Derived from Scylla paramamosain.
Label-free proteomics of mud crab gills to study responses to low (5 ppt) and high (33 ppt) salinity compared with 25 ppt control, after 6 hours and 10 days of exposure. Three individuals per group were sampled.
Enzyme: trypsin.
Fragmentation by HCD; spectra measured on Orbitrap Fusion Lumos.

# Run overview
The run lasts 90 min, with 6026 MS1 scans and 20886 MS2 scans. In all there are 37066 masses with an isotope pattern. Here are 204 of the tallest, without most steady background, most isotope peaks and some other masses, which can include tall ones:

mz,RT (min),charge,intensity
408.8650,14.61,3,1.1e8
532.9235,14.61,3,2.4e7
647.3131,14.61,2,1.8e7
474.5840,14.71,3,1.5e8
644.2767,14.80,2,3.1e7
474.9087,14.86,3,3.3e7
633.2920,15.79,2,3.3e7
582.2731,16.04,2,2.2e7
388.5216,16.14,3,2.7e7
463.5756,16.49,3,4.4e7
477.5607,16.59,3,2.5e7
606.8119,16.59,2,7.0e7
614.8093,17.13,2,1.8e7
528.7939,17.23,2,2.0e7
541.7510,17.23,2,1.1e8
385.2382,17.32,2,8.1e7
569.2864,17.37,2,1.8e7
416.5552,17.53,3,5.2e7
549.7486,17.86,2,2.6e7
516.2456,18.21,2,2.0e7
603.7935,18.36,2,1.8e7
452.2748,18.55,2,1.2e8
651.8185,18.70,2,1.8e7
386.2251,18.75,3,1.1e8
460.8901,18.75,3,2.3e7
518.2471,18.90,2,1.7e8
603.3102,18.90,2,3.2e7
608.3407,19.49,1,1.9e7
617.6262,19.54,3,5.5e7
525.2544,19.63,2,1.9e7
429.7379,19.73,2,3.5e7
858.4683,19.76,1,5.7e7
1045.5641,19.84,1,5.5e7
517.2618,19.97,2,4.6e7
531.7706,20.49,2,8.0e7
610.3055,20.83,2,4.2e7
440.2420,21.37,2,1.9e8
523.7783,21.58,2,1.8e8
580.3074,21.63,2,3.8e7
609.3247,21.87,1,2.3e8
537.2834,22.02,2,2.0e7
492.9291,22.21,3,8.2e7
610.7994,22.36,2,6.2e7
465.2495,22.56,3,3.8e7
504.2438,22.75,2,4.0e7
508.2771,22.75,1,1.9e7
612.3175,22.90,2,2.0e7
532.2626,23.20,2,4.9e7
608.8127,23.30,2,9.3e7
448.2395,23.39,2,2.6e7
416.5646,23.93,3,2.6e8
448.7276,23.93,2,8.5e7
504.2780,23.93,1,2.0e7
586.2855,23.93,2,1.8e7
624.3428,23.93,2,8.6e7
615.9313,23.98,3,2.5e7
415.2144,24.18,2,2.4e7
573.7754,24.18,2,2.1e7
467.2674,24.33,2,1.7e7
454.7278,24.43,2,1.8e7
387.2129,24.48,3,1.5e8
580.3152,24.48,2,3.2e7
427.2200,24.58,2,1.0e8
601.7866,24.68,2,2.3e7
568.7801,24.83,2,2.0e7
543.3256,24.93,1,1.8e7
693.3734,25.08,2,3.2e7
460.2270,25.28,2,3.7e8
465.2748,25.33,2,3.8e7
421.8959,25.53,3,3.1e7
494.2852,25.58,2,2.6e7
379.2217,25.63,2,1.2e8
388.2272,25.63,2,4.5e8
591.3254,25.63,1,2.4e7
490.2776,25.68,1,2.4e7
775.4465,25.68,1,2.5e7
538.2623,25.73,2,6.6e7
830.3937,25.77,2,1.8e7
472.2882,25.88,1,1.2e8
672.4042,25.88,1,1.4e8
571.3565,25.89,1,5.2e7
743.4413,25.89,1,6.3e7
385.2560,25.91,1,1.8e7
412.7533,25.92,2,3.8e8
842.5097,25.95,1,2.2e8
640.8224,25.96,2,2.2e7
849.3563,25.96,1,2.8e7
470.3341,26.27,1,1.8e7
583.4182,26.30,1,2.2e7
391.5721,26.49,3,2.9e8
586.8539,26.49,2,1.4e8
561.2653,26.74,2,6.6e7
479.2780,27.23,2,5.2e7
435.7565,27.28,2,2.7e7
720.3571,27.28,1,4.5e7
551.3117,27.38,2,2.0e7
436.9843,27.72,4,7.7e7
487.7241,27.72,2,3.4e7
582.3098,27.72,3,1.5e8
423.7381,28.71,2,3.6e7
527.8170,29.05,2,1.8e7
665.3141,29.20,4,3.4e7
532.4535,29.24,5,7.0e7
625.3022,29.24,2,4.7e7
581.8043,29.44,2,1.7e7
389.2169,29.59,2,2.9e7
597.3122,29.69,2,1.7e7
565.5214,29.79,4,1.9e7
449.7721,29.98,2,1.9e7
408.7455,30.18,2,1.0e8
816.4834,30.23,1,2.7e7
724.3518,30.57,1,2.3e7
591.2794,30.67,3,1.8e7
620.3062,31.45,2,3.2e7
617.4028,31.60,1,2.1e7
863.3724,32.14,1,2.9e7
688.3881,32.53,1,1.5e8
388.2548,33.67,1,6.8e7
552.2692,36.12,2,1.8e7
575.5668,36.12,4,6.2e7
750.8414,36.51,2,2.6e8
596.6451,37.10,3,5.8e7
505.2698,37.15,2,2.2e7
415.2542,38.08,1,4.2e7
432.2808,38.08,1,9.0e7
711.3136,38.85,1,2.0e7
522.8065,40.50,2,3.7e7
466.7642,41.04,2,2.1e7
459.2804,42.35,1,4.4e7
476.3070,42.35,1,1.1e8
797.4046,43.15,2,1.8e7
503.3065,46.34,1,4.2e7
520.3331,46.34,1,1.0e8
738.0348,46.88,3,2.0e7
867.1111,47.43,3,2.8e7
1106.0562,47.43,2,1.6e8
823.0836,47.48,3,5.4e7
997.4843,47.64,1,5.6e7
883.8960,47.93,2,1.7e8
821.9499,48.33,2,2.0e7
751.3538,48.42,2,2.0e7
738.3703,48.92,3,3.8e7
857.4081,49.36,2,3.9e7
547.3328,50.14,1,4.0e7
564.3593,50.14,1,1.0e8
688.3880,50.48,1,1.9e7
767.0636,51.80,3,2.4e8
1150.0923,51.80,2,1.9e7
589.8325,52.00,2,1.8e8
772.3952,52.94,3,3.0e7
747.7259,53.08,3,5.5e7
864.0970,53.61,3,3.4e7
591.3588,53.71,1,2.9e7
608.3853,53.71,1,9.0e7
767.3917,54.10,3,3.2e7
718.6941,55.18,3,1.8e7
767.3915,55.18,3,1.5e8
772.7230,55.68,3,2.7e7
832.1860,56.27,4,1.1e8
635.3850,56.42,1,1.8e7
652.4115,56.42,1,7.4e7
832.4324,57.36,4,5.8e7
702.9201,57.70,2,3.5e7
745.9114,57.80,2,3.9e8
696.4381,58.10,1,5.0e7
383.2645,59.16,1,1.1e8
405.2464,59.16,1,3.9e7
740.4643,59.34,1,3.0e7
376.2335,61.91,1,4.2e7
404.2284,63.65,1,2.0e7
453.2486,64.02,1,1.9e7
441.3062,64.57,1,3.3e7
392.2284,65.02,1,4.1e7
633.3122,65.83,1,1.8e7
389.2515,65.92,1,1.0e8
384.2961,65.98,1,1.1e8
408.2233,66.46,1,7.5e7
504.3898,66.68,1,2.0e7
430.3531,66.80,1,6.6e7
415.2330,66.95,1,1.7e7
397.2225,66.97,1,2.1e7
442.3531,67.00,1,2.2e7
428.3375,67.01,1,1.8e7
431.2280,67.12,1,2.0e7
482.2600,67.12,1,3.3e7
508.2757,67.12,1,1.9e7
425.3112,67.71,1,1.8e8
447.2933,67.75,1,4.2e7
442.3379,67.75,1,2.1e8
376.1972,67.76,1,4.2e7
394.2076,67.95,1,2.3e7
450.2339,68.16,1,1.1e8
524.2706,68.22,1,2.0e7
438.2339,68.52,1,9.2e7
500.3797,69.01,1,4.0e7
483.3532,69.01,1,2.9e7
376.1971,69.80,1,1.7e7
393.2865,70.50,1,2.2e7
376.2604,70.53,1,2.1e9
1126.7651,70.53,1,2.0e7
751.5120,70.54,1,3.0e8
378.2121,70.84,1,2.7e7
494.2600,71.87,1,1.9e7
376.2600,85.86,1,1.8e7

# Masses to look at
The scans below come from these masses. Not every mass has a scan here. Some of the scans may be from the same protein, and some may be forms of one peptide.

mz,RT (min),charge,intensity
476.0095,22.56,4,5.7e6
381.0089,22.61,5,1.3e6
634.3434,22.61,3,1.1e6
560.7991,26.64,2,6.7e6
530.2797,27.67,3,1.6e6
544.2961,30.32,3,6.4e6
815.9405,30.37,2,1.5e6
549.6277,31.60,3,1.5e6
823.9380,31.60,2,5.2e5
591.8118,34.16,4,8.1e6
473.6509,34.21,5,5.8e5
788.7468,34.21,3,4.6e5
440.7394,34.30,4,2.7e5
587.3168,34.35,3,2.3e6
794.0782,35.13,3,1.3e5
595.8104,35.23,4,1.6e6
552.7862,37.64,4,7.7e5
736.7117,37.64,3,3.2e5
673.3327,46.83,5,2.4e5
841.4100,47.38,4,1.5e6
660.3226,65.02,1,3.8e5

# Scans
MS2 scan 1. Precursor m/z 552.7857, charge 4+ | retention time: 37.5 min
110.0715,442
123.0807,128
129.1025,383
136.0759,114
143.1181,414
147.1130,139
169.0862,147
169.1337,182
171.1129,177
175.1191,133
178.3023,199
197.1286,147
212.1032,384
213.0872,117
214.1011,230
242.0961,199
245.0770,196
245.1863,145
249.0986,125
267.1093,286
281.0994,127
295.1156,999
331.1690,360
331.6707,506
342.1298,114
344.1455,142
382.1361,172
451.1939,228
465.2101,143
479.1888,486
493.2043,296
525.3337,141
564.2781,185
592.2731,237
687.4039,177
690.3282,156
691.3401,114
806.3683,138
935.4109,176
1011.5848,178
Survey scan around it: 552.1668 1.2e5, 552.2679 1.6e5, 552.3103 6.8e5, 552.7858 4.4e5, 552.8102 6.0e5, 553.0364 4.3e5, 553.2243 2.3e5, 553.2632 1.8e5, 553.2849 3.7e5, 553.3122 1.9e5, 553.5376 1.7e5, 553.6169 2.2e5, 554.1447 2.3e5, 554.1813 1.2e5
Peptide call: VPDEHIVDEVPNIKETM[Oxidation]VK
How sure: uncertain, 60%
Next best: none close
Protein: Cryptocyanin (O3P69_003805, A0AAW0UDB6), if the peptide is right
Peak annotations:
* 110.0715 = H immonium
* 129.1025 = y1-H2O
* 169.1337 = a2
* 1011.5848 = y9-CH4SO
* 687.4039 = y6-CH4SO
* 197.1286 = b2
* 147.1130 = y1
* 691.3401 = b6

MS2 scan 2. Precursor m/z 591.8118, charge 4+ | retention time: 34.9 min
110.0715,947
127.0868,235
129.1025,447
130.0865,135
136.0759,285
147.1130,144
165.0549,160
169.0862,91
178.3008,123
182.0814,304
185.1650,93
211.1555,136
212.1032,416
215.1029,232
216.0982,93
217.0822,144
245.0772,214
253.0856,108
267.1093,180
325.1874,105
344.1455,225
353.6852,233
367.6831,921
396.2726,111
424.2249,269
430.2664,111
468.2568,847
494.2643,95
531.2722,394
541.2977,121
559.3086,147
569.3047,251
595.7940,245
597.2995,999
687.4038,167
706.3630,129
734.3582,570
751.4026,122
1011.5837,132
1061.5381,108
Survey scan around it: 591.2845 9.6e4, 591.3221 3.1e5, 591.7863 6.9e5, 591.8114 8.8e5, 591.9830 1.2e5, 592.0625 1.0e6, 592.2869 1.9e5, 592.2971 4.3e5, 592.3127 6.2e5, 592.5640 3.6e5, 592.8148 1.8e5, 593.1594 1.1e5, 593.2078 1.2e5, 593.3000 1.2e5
Peptide call: RVPDEHIVDEVPNIKETM[Oxidation]VK
How sure: probable, 90%
Next best: none close
Protein: Cryptocyanin (O3P69_003805, A0AAW0UDB6)
Peak annotations:
* 597.2995 = b5
* 110.0715 = H immonium
* 367.6831 = b6^2+
* 468.2568 = b4
* 734.3582 = b6
* 129.1025 = y1-H2O
* 212.1032 = int. PN
* 531.2722 = b9^2+
* 424.2249 = b7^2+
* 569.3047 = a5
* 595.7940 = b10^2+
* 215.1029 = int. VD
* 344.1455 = int. VDE
* 245.0772 = int. DE
* 267.1093 = int. EH
* 687.4038 = y6-CH4SO
* 559.3086 = y5-CH4SO
* 217.0822 = int. DE-CO
* 147.1130 = y1
* 130.0865 = y1-NH3
* 1011.5837 = y9-CH4SO
* 706.3630 = a6
* 751.4026 = y6
* 430.2664 = y4-CH4SO
* 1061.5381 = b9
* 325.1874 = int. PNI
* 494.2643 = y4

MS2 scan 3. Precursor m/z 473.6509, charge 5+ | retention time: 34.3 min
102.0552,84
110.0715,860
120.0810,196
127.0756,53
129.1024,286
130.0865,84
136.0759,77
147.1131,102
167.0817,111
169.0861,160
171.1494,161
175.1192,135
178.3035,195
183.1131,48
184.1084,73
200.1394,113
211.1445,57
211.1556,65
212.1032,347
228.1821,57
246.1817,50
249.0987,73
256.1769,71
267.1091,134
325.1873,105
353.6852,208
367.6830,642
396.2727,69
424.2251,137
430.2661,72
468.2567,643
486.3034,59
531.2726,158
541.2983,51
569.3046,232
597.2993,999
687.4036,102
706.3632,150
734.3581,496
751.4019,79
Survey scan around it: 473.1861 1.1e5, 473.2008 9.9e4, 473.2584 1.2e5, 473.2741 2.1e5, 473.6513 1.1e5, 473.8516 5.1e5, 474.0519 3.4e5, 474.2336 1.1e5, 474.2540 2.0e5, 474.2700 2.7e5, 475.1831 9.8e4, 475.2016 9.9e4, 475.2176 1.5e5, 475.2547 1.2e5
Same neutral mass as scan 2, in a different charge state. The peaks in common include that scan's b4, b5, b6, b6^2+, b7^2+, b9^2+, y1 and y6.
Peptide call: RVPDEHIVDEVPNIKETM[Oxidation]VK
How sure: probable, 90%
Next best: none close
Protein: Cryptocyanin (O3P69_003805, A0AAW0UDB6)
Peak annotations:
* 597.2993 = b5
* 110.0715 = H immonium
* 468.2567 = b4
* 367.6830 = b6^2+
* 734.3581 = b6
* 212.1032 = int. PN
* 129.1024 = y1-H2O
* 569.3046 = a5
* 120.0810 = b2-NH3^2+
* 531.2726 = b9^2+
* 706.3632 = a6
* 424.2251 = b7^2+
* 267.1091 = int. EH
* 325.1873 = int. PNI
* 687.4036 = y6-CH4SO
* 147.1131 = y1
* 130.0865 = y1-NH3
* 102.0552 = E immonium
* 751.4019 = y6
* 184.1084 = int. PN-CO
* 249.0987 = int. EH-H2O
* 430.2661 = y4-CH4SO
* 256.1769 = b2
* 228.1821 = a2
* 246.1817 = y2

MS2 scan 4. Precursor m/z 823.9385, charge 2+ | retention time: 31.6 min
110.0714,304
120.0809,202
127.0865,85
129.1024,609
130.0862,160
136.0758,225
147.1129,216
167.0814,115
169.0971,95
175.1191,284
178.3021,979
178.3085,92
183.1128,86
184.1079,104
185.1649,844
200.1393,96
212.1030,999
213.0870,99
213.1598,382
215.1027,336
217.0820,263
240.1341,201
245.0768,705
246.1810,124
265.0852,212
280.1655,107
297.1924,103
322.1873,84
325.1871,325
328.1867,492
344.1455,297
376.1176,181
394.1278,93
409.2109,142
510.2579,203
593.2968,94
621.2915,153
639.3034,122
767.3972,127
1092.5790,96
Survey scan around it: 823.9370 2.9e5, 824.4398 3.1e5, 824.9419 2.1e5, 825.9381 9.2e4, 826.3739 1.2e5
Peptide call: IVDEVPNIKETM[Dioxidation]VK
How sure: probable, 90%
Next best: none close
Protein: Cryptocyanin (O3P69_003805, A0AAW0UDB6)
Peak annotations:
* 185.1649 = a2
* 129.1024 = y1-H2O
* 328.1867 = b3
* 213.1598 = b2
* 325.1871 = int. PNI
* 344.1455 = int. VDE
* 147.1129 = y1
* 510.2579 = y4
* 376.1176 = int. ETM[Dioxidation]-H2O
* 130.0862 = y1-NH3
* 621.2915 = y5-H2O
* 409.2109 = y3
* 767.3972 = b7
* 246.1810 = y2
* 639.3034 = y5
* 394.1278 = int. ETM[Dioxidation]

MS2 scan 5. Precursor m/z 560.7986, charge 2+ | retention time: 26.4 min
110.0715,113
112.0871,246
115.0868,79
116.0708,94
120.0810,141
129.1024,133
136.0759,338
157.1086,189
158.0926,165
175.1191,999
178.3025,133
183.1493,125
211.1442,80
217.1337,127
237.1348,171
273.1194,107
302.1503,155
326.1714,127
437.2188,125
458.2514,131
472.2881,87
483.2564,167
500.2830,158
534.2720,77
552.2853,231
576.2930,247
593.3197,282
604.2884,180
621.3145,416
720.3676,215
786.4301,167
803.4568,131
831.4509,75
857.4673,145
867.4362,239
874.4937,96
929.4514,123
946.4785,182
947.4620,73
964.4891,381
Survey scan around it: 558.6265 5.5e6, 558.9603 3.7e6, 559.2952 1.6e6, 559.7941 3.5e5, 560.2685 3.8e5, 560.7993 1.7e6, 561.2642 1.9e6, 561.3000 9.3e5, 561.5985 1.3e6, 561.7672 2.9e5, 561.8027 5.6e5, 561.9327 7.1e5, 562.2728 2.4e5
Peptide call: RPFGYPLDR
How sure: secure, 99%
Next best: none close
Protein: Cryptocyanin (O3P69_003805, A0AAW0UDB6)
Peak annotations:
* 175.1191 = y1
* 621.3145 = b5
* 964.4891 = y8
* 136.0759 = Y immonium
* 593.3197 = a5
* 112.0871 = R-NH3 immonium
* 867.4362 = y7
* 552.2853 = precursor-NH3^2+
* 720.3676 = y6
* 157.1086 = y1-H2O
* 946.4785 = b8
* 604.2884 = b5-NH3
* 237.1348 = b2-NH3
* 483.2564 = y4-NH3
* 158.0926 = y1-NH3
* 500.2830 = y4
* 302.1503 = int. PFG
* 120.0810 = F immonium
* 458.2514 = b4
* 803.4568 = a7
* 326.1714 = int. PLD
* 183.1493 = int. PL-CO
* 929.4514 = b8-NH3
* 273.1194 = y2-NH3
* 211.1442 = int. PL
* 831.4509 = b7
* 947.4620 = y8-NH3

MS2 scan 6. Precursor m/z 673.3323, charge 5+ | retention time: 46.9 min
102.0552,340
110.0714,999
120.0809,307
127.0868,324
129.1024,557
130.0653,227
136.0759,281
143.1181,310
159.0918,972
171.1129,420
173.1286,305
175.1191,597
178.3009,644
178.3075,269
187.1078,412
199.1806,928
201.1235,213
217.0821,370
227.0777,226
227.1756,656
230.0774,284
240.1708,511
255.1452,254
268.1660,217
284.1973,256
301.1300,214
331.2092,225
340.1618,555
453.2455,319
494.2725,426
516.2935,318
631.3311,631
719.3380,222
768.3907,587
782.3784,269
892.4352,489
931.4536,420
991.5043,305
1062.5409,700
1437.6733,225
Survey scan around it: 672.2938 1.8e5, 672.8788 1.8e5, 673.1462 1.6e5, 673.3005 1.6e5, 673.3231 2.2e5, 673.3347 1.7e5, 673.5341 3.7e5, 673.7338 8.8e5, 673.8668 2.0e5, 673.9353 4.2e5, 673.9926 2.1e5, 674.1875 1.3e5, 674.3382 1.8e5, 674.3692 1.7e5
Peptide call: LLVAVTDAEQDVNDESIITM[Dioxidation]NKYHHYGVR
How sure: outside chance, 35%
Next best: none close
Protein: Cryptocyanin (O3P69_003805, A0AAW0UDB6) (or a close relative), if the peptide is right
Peak annotations:
* 110.0714 = H immonium
* 199.1806 = a2
* 227.1756 = b2
* 631.3311 = y5
* 175.1191 = y1
* 768.3907 = y6
* 494.2725 = y4
* 931.4536 = y7
* 102.0552 = E immonium
* 136.0759 = Y immonium
* 284.1973 = int. LVA
* 1437.6733 = y11
* 331.2092 = y3
* 719.3380 = y11^2+

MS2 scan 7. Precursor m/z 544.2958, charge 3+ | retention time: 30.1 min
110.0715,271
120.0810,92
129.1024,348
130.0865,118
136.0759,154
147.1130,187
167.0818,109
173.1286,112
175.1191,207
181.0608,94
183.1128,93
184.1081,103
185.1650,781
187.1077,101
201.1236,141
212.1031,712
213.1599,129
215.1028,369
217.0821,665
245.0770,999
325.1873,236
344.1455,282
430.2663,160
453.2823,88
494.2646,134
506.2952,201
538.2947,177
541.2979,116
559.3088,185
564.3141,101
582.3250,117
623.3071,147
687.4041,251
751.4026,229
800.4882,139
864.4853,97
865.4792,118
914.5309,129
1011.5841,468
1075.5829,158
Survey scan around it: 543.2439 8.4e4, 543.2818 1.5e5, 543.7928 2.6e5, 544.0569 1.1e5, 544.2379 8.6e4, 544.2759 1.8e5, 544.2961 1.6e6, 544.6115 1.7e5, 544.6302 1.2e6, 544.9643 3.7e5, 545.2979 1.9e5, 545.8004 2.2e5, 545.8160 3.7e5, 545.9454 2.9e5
Relative to scan 2, this peptide measures about 733.35 Da lighter. Shared peaks include scan 2's y1, y4 and y6.
Peptide call: IVDEVPNIKETM[Oxidation]VK
How sure: secure, 99%
Next best: none close
Protein: Cryptocyanin (O3P69_003805, A0AAW0UDB6)
Peak annotations:
* 185.1650 = a2
* 1011.5841 = y9-CH4SO
* 129.1024 = y1-H2O
* 344.1455 = int. VDE
* 687.4041 = y6-CH4SO
* 325.1873 = int. PNI
* 751.4026 = y6
* 506.2952 = y9-CH4SO^2+
* 147.1130 = y1
* 559.3088 = y5-CH4SO
* 538.2947 = y9^2+
* 430.2663 = y4-CH4SO
* 1075.5829 = y9
* 623.3071 = y5
* 800.4882 = y7-CH4SO
* 494.2646 = y4
* 213.1599 = b2
* 914.5309 = y8-CH4SO
* 130.0865 = y1-NH3
* 582.3250 = int. PNIKE
* 864.4853 = y7
* 453.2823 = int. PNIK

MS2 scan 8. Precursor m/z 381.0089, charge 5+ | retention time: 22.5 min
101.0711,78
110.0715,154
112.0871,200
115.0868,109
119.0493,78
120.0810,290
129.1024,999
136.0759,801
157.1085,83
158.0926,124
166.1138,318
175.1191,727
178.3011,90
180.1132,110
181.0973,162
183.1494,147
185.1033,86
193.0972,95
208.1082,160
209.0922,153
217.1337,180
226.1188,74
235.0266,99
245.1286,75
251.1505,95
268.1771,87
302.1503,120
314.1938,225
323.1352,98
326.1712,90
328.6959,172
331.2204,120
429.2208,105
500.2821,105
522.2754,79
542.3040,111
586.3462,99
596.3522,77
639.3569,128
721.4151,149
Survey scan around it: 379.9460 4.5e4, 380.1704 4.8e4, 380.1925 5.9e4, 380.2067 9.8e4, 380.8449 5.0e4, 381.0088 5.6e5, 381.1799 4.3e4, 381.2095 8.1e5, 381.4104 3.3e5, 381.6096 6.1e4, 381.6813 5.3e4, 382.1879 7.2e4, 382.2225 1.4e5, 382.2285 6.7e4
Peptide call: GVQPDKRPFGYPLDRR
How sure: uncertain, 60%
Next best: none close
Protein: Cryptocyanin (O3P69_003805, A0AAW0UDB6), if the peptide is right
Peak annotations:
* 129.1024 = a2
* 136.0759 = Y immonium
* 175.1191 = y1
* 166.1138 = y2^2+
* 120.0810 = F immonium
* 314.1938 = y2-NH3
* 112.0871 = R-NH3 immonium
* 217.1337 = int. PF-CO
* 328.6959 = y5^2+
* 639.3569 = y5-NH3
* 158.0926 = y1-NH3
* 302.1503 = int. PFG
* 331.2204 = y2
* 542.3040 = y4-NH3
* 429.2208 = y3-NH3
* 326.1712 = int. PLD
* 157.1085 = y1-H2O
* 101.0711 = Q immonium
* 245.1286 = int. PF
* 226.1188 = int. QP

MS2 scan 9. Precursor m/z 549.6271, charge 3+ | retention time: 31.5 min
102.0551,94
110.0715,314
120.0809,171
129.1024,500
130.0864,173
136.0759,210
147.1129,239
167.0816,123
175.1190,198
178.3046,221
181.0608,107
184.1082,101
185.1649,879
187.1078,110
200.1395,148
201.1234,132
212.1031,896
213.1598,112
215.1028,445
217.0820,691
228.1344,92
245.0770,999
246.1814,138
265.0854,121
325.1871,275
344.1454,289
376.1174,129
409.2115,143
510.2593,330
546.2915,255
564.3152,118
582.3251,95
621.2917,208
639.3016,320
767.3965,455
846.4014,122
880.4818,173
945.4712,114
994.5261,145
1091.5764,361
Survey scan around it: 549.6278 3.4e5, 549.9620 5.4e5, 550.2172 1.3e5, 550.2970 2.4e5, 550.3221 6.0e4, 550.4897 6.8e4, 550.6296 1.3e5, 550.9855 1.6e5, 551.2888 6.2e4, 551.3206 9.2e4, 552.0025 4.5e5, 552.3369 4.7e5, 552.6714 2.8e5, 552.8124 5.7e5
Same neutral mass as scan 4, at another charge and at about the same time. Recurring here: scan 4's b2, b7, y1, y2, y3, y4 and y5.
Peptide call: IVDEVPNIKETM[Dioxidation]VK
How sure: probable, 90%
Next best: none close
Protein: Cryptocyanin (O3P69_003805, A0AAW0UDB6)
Peak annotations:
* 185.1649 = a2
* 129.1024 = y1-H2O
* 767.3965 = b7
* 1091.5764 = y9
* 510.2593 = y4
* 639.3016 = y5
* 344.1454 = int. VDE
* 325.1871 = int. PNI
* 546.2915 = y9^2+
* 147.1129 = y1
* 621.2917 = y5-H2O
* 130.0864 = y1-NH3
* 880.4818 = b8
* 994.5261 = y8
* 409.2115 = y3
* 246.1814 = y2
* 213.1598 = b2
* 582.3251 = int. PNIKE
* 102.0551 = E immonium

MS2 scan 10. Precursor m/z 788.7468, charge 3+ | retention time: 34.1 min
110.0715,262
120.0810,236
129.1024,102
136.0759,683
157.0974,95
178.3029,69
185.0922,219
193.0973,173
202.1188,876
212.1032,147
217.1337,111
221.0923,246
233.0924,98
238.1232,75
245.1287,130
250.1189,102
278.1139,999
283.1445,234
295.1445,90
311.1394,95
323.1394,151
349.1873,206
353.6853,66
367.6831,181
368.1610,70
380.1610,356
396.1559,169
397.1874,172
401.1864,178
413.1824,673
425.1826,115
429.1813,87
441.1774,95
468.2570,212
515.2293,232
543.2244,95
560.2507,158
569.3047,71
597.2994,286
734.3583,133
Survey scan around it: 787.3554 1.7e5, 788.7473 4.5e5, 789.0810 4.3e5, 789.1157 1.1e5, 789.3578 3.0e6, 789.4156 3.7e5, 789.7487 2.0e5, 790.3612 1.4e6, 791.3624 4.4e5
The same neutral mass as scan 3, at another charge and at about the same time. Recurring here: scan 3's b4, b5, b6 and b6^2+.
Peptide call: RVPDEHIVDEVPNIKETM[Oxidation]VK
How sure: uncertain, 60%
Next best: none close
Protein: Cryptocyanin (O3P69_003805, A0AAW0UDB6), if the peptide is right
Peak annotations:
* 597.2994 = b5
* 110.0715 = H immonium
* 120.0810 = b2-NH3^2+
* 468.2570 = b4
* 367.6831 = b6^2+
* 734.3583 = b6
* 129.1024 = y1-H2O
* 569.3047 = a5

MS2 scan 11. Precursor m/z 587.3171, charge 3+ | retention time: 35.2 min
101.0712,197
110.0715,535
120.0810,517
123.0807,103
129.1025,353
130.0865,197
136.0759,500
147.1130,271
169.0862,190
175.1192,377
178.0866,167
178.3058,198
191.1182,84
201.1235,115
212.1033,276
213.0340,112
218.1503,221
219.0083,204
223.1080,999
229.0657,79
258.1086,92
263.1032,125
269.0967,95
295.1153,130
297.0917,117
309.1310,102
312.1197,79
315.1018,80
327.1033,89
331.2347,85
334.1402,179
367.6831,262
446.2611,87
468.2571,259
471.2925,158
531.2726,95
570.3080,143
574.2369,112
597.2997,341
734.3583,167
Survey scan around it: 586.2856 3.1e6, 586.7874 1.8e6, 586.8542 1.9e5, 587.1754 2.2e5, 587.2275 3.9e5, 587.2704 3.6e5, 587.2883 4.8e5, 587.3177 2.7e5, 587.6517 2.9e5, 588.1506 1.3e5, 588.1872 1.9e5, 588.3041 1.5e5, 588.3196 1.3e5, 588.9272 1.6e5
Against scan 2, the neutral mass is about 604.29 Da lighter. Recurring here: scan 2's b4, b5, b6, b6^2+, b9^2+ and y1.
Peptide call: RVPDEHIVDEVPNIK
How sure: probable, 90%
Next best: none close
Protein: Cryptocyanin (O3P69_003805, A0AAW0UDB6)
Peak annotations:
* 110.0715 = H immonium
* 120.0810 = b2-NH3^2+
* 129.1025 = y1-H2O
* 597.2997 = b5
* 147.1130 = y1
* 367.6831 = b6^2+
* 468.2571 = b4
* 130.0865 = y1-NH3
* 734.3583 = b6
* 471.2925 = y4
* 531.2726 = b9^2+

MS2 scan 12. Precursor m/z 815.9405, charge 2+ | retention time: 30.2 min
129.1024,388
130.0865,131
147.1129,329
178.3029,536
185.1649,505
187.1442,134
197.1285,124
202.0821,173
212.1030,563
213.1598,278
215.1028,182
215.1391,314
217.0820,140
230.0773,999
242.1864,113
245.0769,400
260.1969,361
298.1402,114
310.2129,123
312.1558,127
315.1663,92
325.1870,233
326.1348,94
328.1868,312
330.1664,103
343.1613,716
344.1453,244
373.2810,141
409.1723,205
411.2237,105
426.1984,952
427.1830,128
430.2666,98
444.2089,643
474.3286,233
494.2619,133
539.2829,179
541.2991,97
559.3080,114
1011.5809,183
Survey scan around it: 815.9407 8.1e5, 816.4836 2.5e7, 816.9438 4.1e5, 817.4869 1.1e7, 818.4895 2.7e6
The same neutral mass as scan 7, at another charge and at about the same time. Recurring here: scan 7's b2, y1 and y4.
Peptide call: IVDEVPNIKETM[Oxidation]VK
How sure: probable, 90%
Next best: none close
Protein: Cryptocyanin (O3P69_003805, A0AAW0UDB6)
Peak annotations:
* 185.1649 = a2
* 129.1024 = y1-H2O
* 147.1129 = y1
* 328.1868 = b3
* 213.1598 = b2
* 1011.5809 = y9-CH4SO
* 494.2619 = y4
* 130.0865 = y1-NH3
* 559.3080 = y5-CH4SO
* 430.2666 = y4-CH4SO

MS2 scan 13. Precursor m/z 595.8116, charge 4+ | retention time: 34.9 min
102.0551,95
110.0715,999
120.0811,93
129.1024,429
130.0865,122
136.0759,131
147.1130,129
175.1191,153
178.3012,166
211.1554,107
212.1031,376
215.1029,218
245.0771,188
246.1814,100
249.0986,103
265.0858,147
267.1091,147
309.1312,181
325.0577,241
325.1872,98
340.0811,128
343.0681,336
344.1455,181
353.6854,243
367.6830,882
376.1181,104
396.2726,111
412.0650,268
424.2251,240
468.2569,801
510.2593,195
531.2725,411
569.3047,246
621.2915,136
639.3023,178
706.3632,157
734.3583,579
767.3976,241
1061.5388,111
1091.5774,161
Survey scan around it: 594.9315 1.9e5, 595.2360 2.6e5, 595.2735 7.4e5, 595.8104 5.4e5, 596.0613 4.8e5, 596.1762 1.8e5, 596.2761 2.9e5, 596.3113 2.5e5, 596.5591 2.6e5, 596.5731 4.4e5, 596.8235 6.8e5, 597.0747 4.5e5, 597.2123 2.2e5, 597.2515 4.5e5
Relative to scan 4, the neutral mass is about 733.35 Da heavier. The peaks in common include scan 4's y1, y2, y4 and y5. Moved by the same mass: that scan's b3 to 1061.5388 (b9 here).
Peptide call: RVPDEHIVDEVPNIKETM[Dioxidation]VK
How sure: probable, 85%
Next best: none close
Protein: Cryptocyanin (O3P69_003805, A0AAW0UDB6)
Peak annotations:
* 110.0715 = H immonium
* 367.6830 = b6^2+
* 468.2569 = b4
* 734.3583 = b6
* 129.1024 = y1-H2O
* 531.2725 = b9^2+
* 212.1031 = int. PN
* 767.3976 = y6
* 424.2251 = b7^2+
* 215.1029 = int. VD
* 510.2593 = y4
* 245.0771 = int. DE
* 344.1455 = int. VDE
* 639.3023 = y5
* 1091.5774 = y9
* 706.3632 = a6
* 267.1091 = int. EH
* 265.0858 = int. TM[Dioxidation]
* 621.2915 = y5-H2O
* 147.1130 = y1
* 130.0865 = y1-NH3
* 1061.5388 = b9
* 249.0986 = int. EH-H2O
* 246.1814 = y2
* 325.1872 = int. PNI
* 102.0551 = E immonium
* 120.0811 = b2-NH3^2+

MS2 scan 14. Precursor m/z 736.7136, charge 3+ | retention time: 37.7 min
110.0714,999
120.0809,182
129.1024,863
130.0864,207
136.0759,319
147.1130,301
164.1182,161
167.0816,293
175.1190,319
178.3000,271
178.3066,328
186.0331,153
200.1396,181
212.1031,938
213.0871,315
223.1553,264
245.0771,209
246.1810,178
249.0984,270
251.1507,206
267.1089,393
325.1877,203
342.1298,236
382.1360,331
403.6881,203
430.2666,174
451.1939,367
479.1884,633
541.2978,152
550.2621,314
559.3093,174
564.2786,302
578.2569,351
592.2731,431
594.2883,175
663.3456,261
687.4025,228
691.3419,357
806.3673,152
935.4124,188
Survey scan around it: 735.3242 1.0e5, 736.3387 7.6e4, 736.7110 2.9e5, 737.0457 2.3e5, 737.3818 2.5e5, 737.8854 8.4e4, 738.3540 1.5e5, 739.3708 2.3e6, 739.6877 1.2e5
Relative to scan 3, the neutral mass is about 156.10 Da lighter. Recurring here: scan 3's y1 and y2. Shifted by that mass: that scan's b6 to 578.2569 (b5 here).
Peptide call: VPDEHIVDEVPNIKETM[Oxidation]VK
How sure: uncertain, 60%
Next best: none close
Protein: Cryptocyanin (O3P69_003805, A0AAW0UDB6), if the peptide is right
Peak annotations:
* 110.0714 = H immonium
* 129.1024 = y1-H2O
* 691.3419 = b6
* 578.2569 = b5
* 550.2621 = a5
* 147.1130 = y1
* 663.3456 = a6
* 687.4025 = y6-CH4SO
* 130.0864 = y1-NH3
* 246.1810 = y2
* 430.2666 = y4-CH4SO
* 559.3093 = y5-CH4SO

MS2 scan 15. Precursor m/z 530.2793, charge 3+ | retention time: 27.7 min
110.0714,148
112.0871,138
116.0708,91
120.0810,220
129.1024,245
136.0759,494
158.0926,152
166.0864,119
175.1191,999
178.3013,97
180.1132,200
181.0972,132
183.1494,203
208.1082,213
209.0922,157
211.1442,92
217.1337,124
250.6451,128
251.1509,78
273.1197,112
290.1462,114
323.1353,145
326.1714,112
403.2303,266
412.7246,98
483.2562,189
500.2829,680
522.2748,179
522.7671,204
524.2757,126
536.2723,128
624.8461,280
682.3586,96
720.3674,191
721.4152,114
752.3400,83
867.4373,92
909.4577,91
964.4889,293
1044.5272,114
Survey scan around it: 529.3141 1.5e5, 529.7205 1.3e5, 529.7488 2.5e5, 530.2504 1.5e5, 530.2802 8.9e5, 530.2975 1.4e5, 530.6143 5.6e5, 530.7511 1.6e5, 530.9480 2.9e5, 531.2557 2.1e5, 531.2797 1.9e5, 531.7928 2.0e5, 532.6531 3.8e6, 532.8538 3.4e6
Against scan 5, this peptide measures about 468.23 Da heavier. Shared peaks include that scan's y1, y4, y6, y7 and y8.
Peptide call: QPDKRPFGYPLDR
How sure: secure, 99%
Next best: none close
Protein: Cryptocyanin (O3P69_003805, A0AAW0UDB6)
Peak annotations:
* 175.1191 = y1
* 500.2829 = y4
* 136.0759 = Y immonium
* 964.4889 = y8
* 624.8461 = y10^2+
* 403.2303 = y3
* 120.0810 = F immonium
* 208.1082 = b2-H2O
* 183.1494 = int. PL-CO
* 720.3674 = y6
* 483.2562 = y4-NH3
* 209.0922 = b2-NH3
* 158.0926 = y1-NH3
* 323.1353 = b3-H2O
* 112.0871 = R-NH3 immonium
* 536.2723 = b9-H2O^2+
* 250.6451 = y4^2+
* 524.2757 = precursor-H2O^3+
* 290.1462 = y2
* 273.1197 = y2-NH3
* 326.1714 = int. PLD
* 682.3586 = y11^2+
* 211.1442 = int. PL
* 867.4373 = y7
* 909.4577 = b8-NH3

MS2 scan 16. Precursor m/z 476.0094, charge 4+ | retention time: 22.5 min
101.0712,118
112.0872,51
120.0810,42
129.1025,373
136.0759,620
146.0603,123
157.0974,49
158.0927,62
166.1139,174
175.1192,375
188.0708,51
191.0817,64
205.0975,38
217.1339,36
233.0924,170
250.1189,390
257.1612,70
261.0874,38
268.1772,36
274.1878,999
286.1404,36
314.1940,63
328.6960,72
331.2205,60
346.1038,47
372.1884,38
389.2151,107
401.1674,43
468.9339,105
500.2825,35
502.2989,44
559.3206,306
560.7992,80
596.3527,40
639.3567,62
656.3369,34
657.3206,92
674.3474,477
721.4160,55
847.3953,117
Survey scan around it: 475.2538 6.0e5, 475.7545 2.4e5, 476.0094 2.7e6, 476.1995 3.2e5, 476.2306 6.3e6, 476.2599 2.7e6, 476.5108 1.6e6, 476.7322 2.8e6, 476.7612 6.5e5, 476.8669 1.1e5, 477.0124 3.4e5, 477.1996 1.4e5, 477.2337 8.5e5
Peptide call: GVQPDKRPFGYPLDRR
How sure: probable, 90%
Next best: none close
Protein: Cryptocyanin (O3P69_003805, A0AAW0UDB6)
Peak annotations:
* 136.0759 = Y immonium
* 175.1192 = y1
* 129.1025 = a2
* 166.1139 = y2^2+
* 101.0712 = Q immonium
* 468.9339 = y11^3+
* 560.7992 = y9^2+
* 328.6960 = y5^2+
* 257.1612 = a3
* 314.1940 = y2-NH3
* 158.0927 = y1-NH3
* 639.3567 = y5-NH3
* 331.2205 = y2
* 112.0872 = R-NH3 immonium
* 157.0974 = b2
* 120.0810 = F immonium
* 205.0975 = int. FG

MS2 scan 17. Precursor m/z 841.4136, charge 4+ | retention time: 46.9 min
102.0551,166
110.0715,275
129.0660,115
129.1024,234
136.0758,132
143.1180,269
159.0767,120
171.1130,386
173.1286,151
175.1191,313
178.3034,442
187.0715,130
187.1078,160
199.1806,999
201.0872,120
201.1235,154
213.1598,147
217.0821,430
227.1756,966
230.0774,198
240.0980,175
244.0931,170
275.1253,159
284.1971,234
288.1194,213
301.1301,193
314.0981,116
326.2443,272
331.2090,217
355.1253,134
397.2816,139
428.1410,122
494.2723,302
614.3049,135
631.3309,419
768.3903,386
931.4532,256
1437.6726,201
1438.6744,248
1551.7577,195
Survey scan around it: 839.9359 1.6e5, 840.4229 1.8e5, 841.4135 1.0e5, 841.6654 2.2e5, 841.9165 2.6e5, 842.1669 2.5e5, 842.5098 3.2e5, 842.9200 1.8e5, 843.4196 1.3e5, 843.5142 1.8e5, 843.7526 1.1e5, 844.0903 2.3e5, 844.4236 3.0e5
Peptide call: LLVAVTDAEQDVNDESIITM[Dioxidation]NKYHHYGVR
How sure: outside chance, 35%
Next best: none close
Protein: Cryptocyanin (O3P69_003805, A0AAW0UDB6) (or a close relative), if the peptide is right
Peak annotations:
* 199.1806 = a2
* 227.1756 = b2
* 217.0821 = int. TD
* 631.3309 = y5
* 171.1130 = int. VA
* 768.3903 = y6
* 175.1191 = y1
* 494.2723 = y4
* 110.0715 = H immonium
* 326.2443 = b3
* 143.1180 = int. VA-CO
* 931.4532 = y7
* 1438.6744 = y11 iso1
* 284.1971 = int. LVA
* 331.2090 = y3
* 288.1194 = int. TDA
* 1437.6726 = y11
* 230.0774 = int. ND
* 301.1301 = int. YH
* 244.0931 = int. QD
* 102.0551 = E immonium
* 275.1253 = int. HH
* 201.1235 = int. VT
* 173.1286 = int. VT-CO
* 213.1598 = int. LV
* 397.2816 = b4
* 614.3049 = y5-NH3
* 136.0758 = Y immonium
* 187.0715 = int. DA
* 159.0767 = int. DA-CO
* 201.0872 = int. AE

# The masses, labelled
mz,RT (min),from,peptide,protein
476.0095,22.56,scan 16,GVQPDKRPFGYPLDRR,Cryptocyanin (A0AAW0UDB6)
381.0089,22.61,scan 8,GVQPDKRPFGYPLDRR (uncertain),"Cryptocyanin (A0AAW0UDB6), if the peptide is right"
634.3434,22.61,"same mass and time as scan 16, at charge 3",GVQPDKRPFGYPLDRR,Cryptocyanin (A0AAW0UDB6)
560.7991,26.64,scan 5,RPFGYPLDR,Cryptocyanin (A0AAW0UDB6)
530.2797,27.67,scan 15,QPDKRPFGYPLDR,Cryptocyanin (A0AAW0UDB6)
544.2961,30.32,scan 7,IVDEVPNIKETM[Oxidation]VK,Cryptocyanin (A0AAW0UDB6)
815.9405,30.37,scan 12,IVDEVPNIKETM[Oxidation]VK,Cryptocyanin (A0AAW0UDB6)
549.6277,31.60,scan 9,IVDEVPNIKETM[Dioxidation]VK,Cryptocyanin (A0AAW0UDB6)
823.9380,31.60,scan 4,IVDEVPNIKETM[Dioxidation]VK,Cryptocyanin (A0AAW0UDB6)
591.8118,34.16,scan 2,RVPDEHIVDEVPNIKETM[Oxidation]VK,Cryptocyanin (A0AAW0UDB6)
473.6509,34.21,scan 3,RVPDEHIVDEVPNIKETM[Oxidation]VK,Cryptocyanin (A0AAW0UDB6)
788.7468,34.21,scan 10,RVPDEHIVDEVPNIKETM[Oxidation]VK (uncertain),"Cryptocyanin (A0AAW0UDB6), if the peptide is right"
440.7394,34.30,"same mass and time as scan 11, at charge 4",RVPDEHIVDEVPNIK,Cryptocyanin (A0AAW0UDB6)
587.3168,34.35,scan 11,RVPDEHIVDEVPNIK,Cryptocyanin (A0AAW0UDB6)
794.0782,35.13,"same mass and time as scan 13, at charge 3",RVPDEHIVDEVPNIKETM[Dioxidation]VK,Cryptocyanin (A0AAW0UDB6)
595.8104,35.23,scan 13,RVPDEHIVDEVPNIKETM[Dioxidation]VK,Cryptocyanin (A0AAW0UDB6)
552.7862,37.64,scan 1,VPDEHIVDEVPNIKETM[Oxidation]VK (uncertain),"Cryptocyanin (A0AAW0UDB6), if the peptide is right"
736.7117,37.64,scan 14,VPDEHIVDEVPNIKETM[Oxidation]VK (uncertain),"Cryptocyanin (A0AAW0UDB6), if the peptide is right"
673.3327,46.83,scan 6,LLVAVTDAEQDVNDESIITM[Dioxidation]NKYHHYGVR (only a guess),"Cryptocyanin (A0AAW0UDB6) (or a close relative), if the peptide is right"
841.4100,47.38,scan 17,LLVAVTDAEQDVNDESIITM[Dioxidation]NKYHHYGVR (only a guess),"Cryptocyanin (A0AAW0UDB6) (or a close relative), if the peptide is right"
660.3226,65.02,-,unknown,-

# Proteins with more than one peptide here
- Scans 2, 3, 4, 5, 7, 9, 11, 12, 13, 15 and 16: 6 peptides of Cryptocyanin (O3P69_003805, A0AAW0UDB6). These scans cover residues 631-665 of its 678 residues. Scans 1, 6, 8, 10, 14 and 17 may belong here too.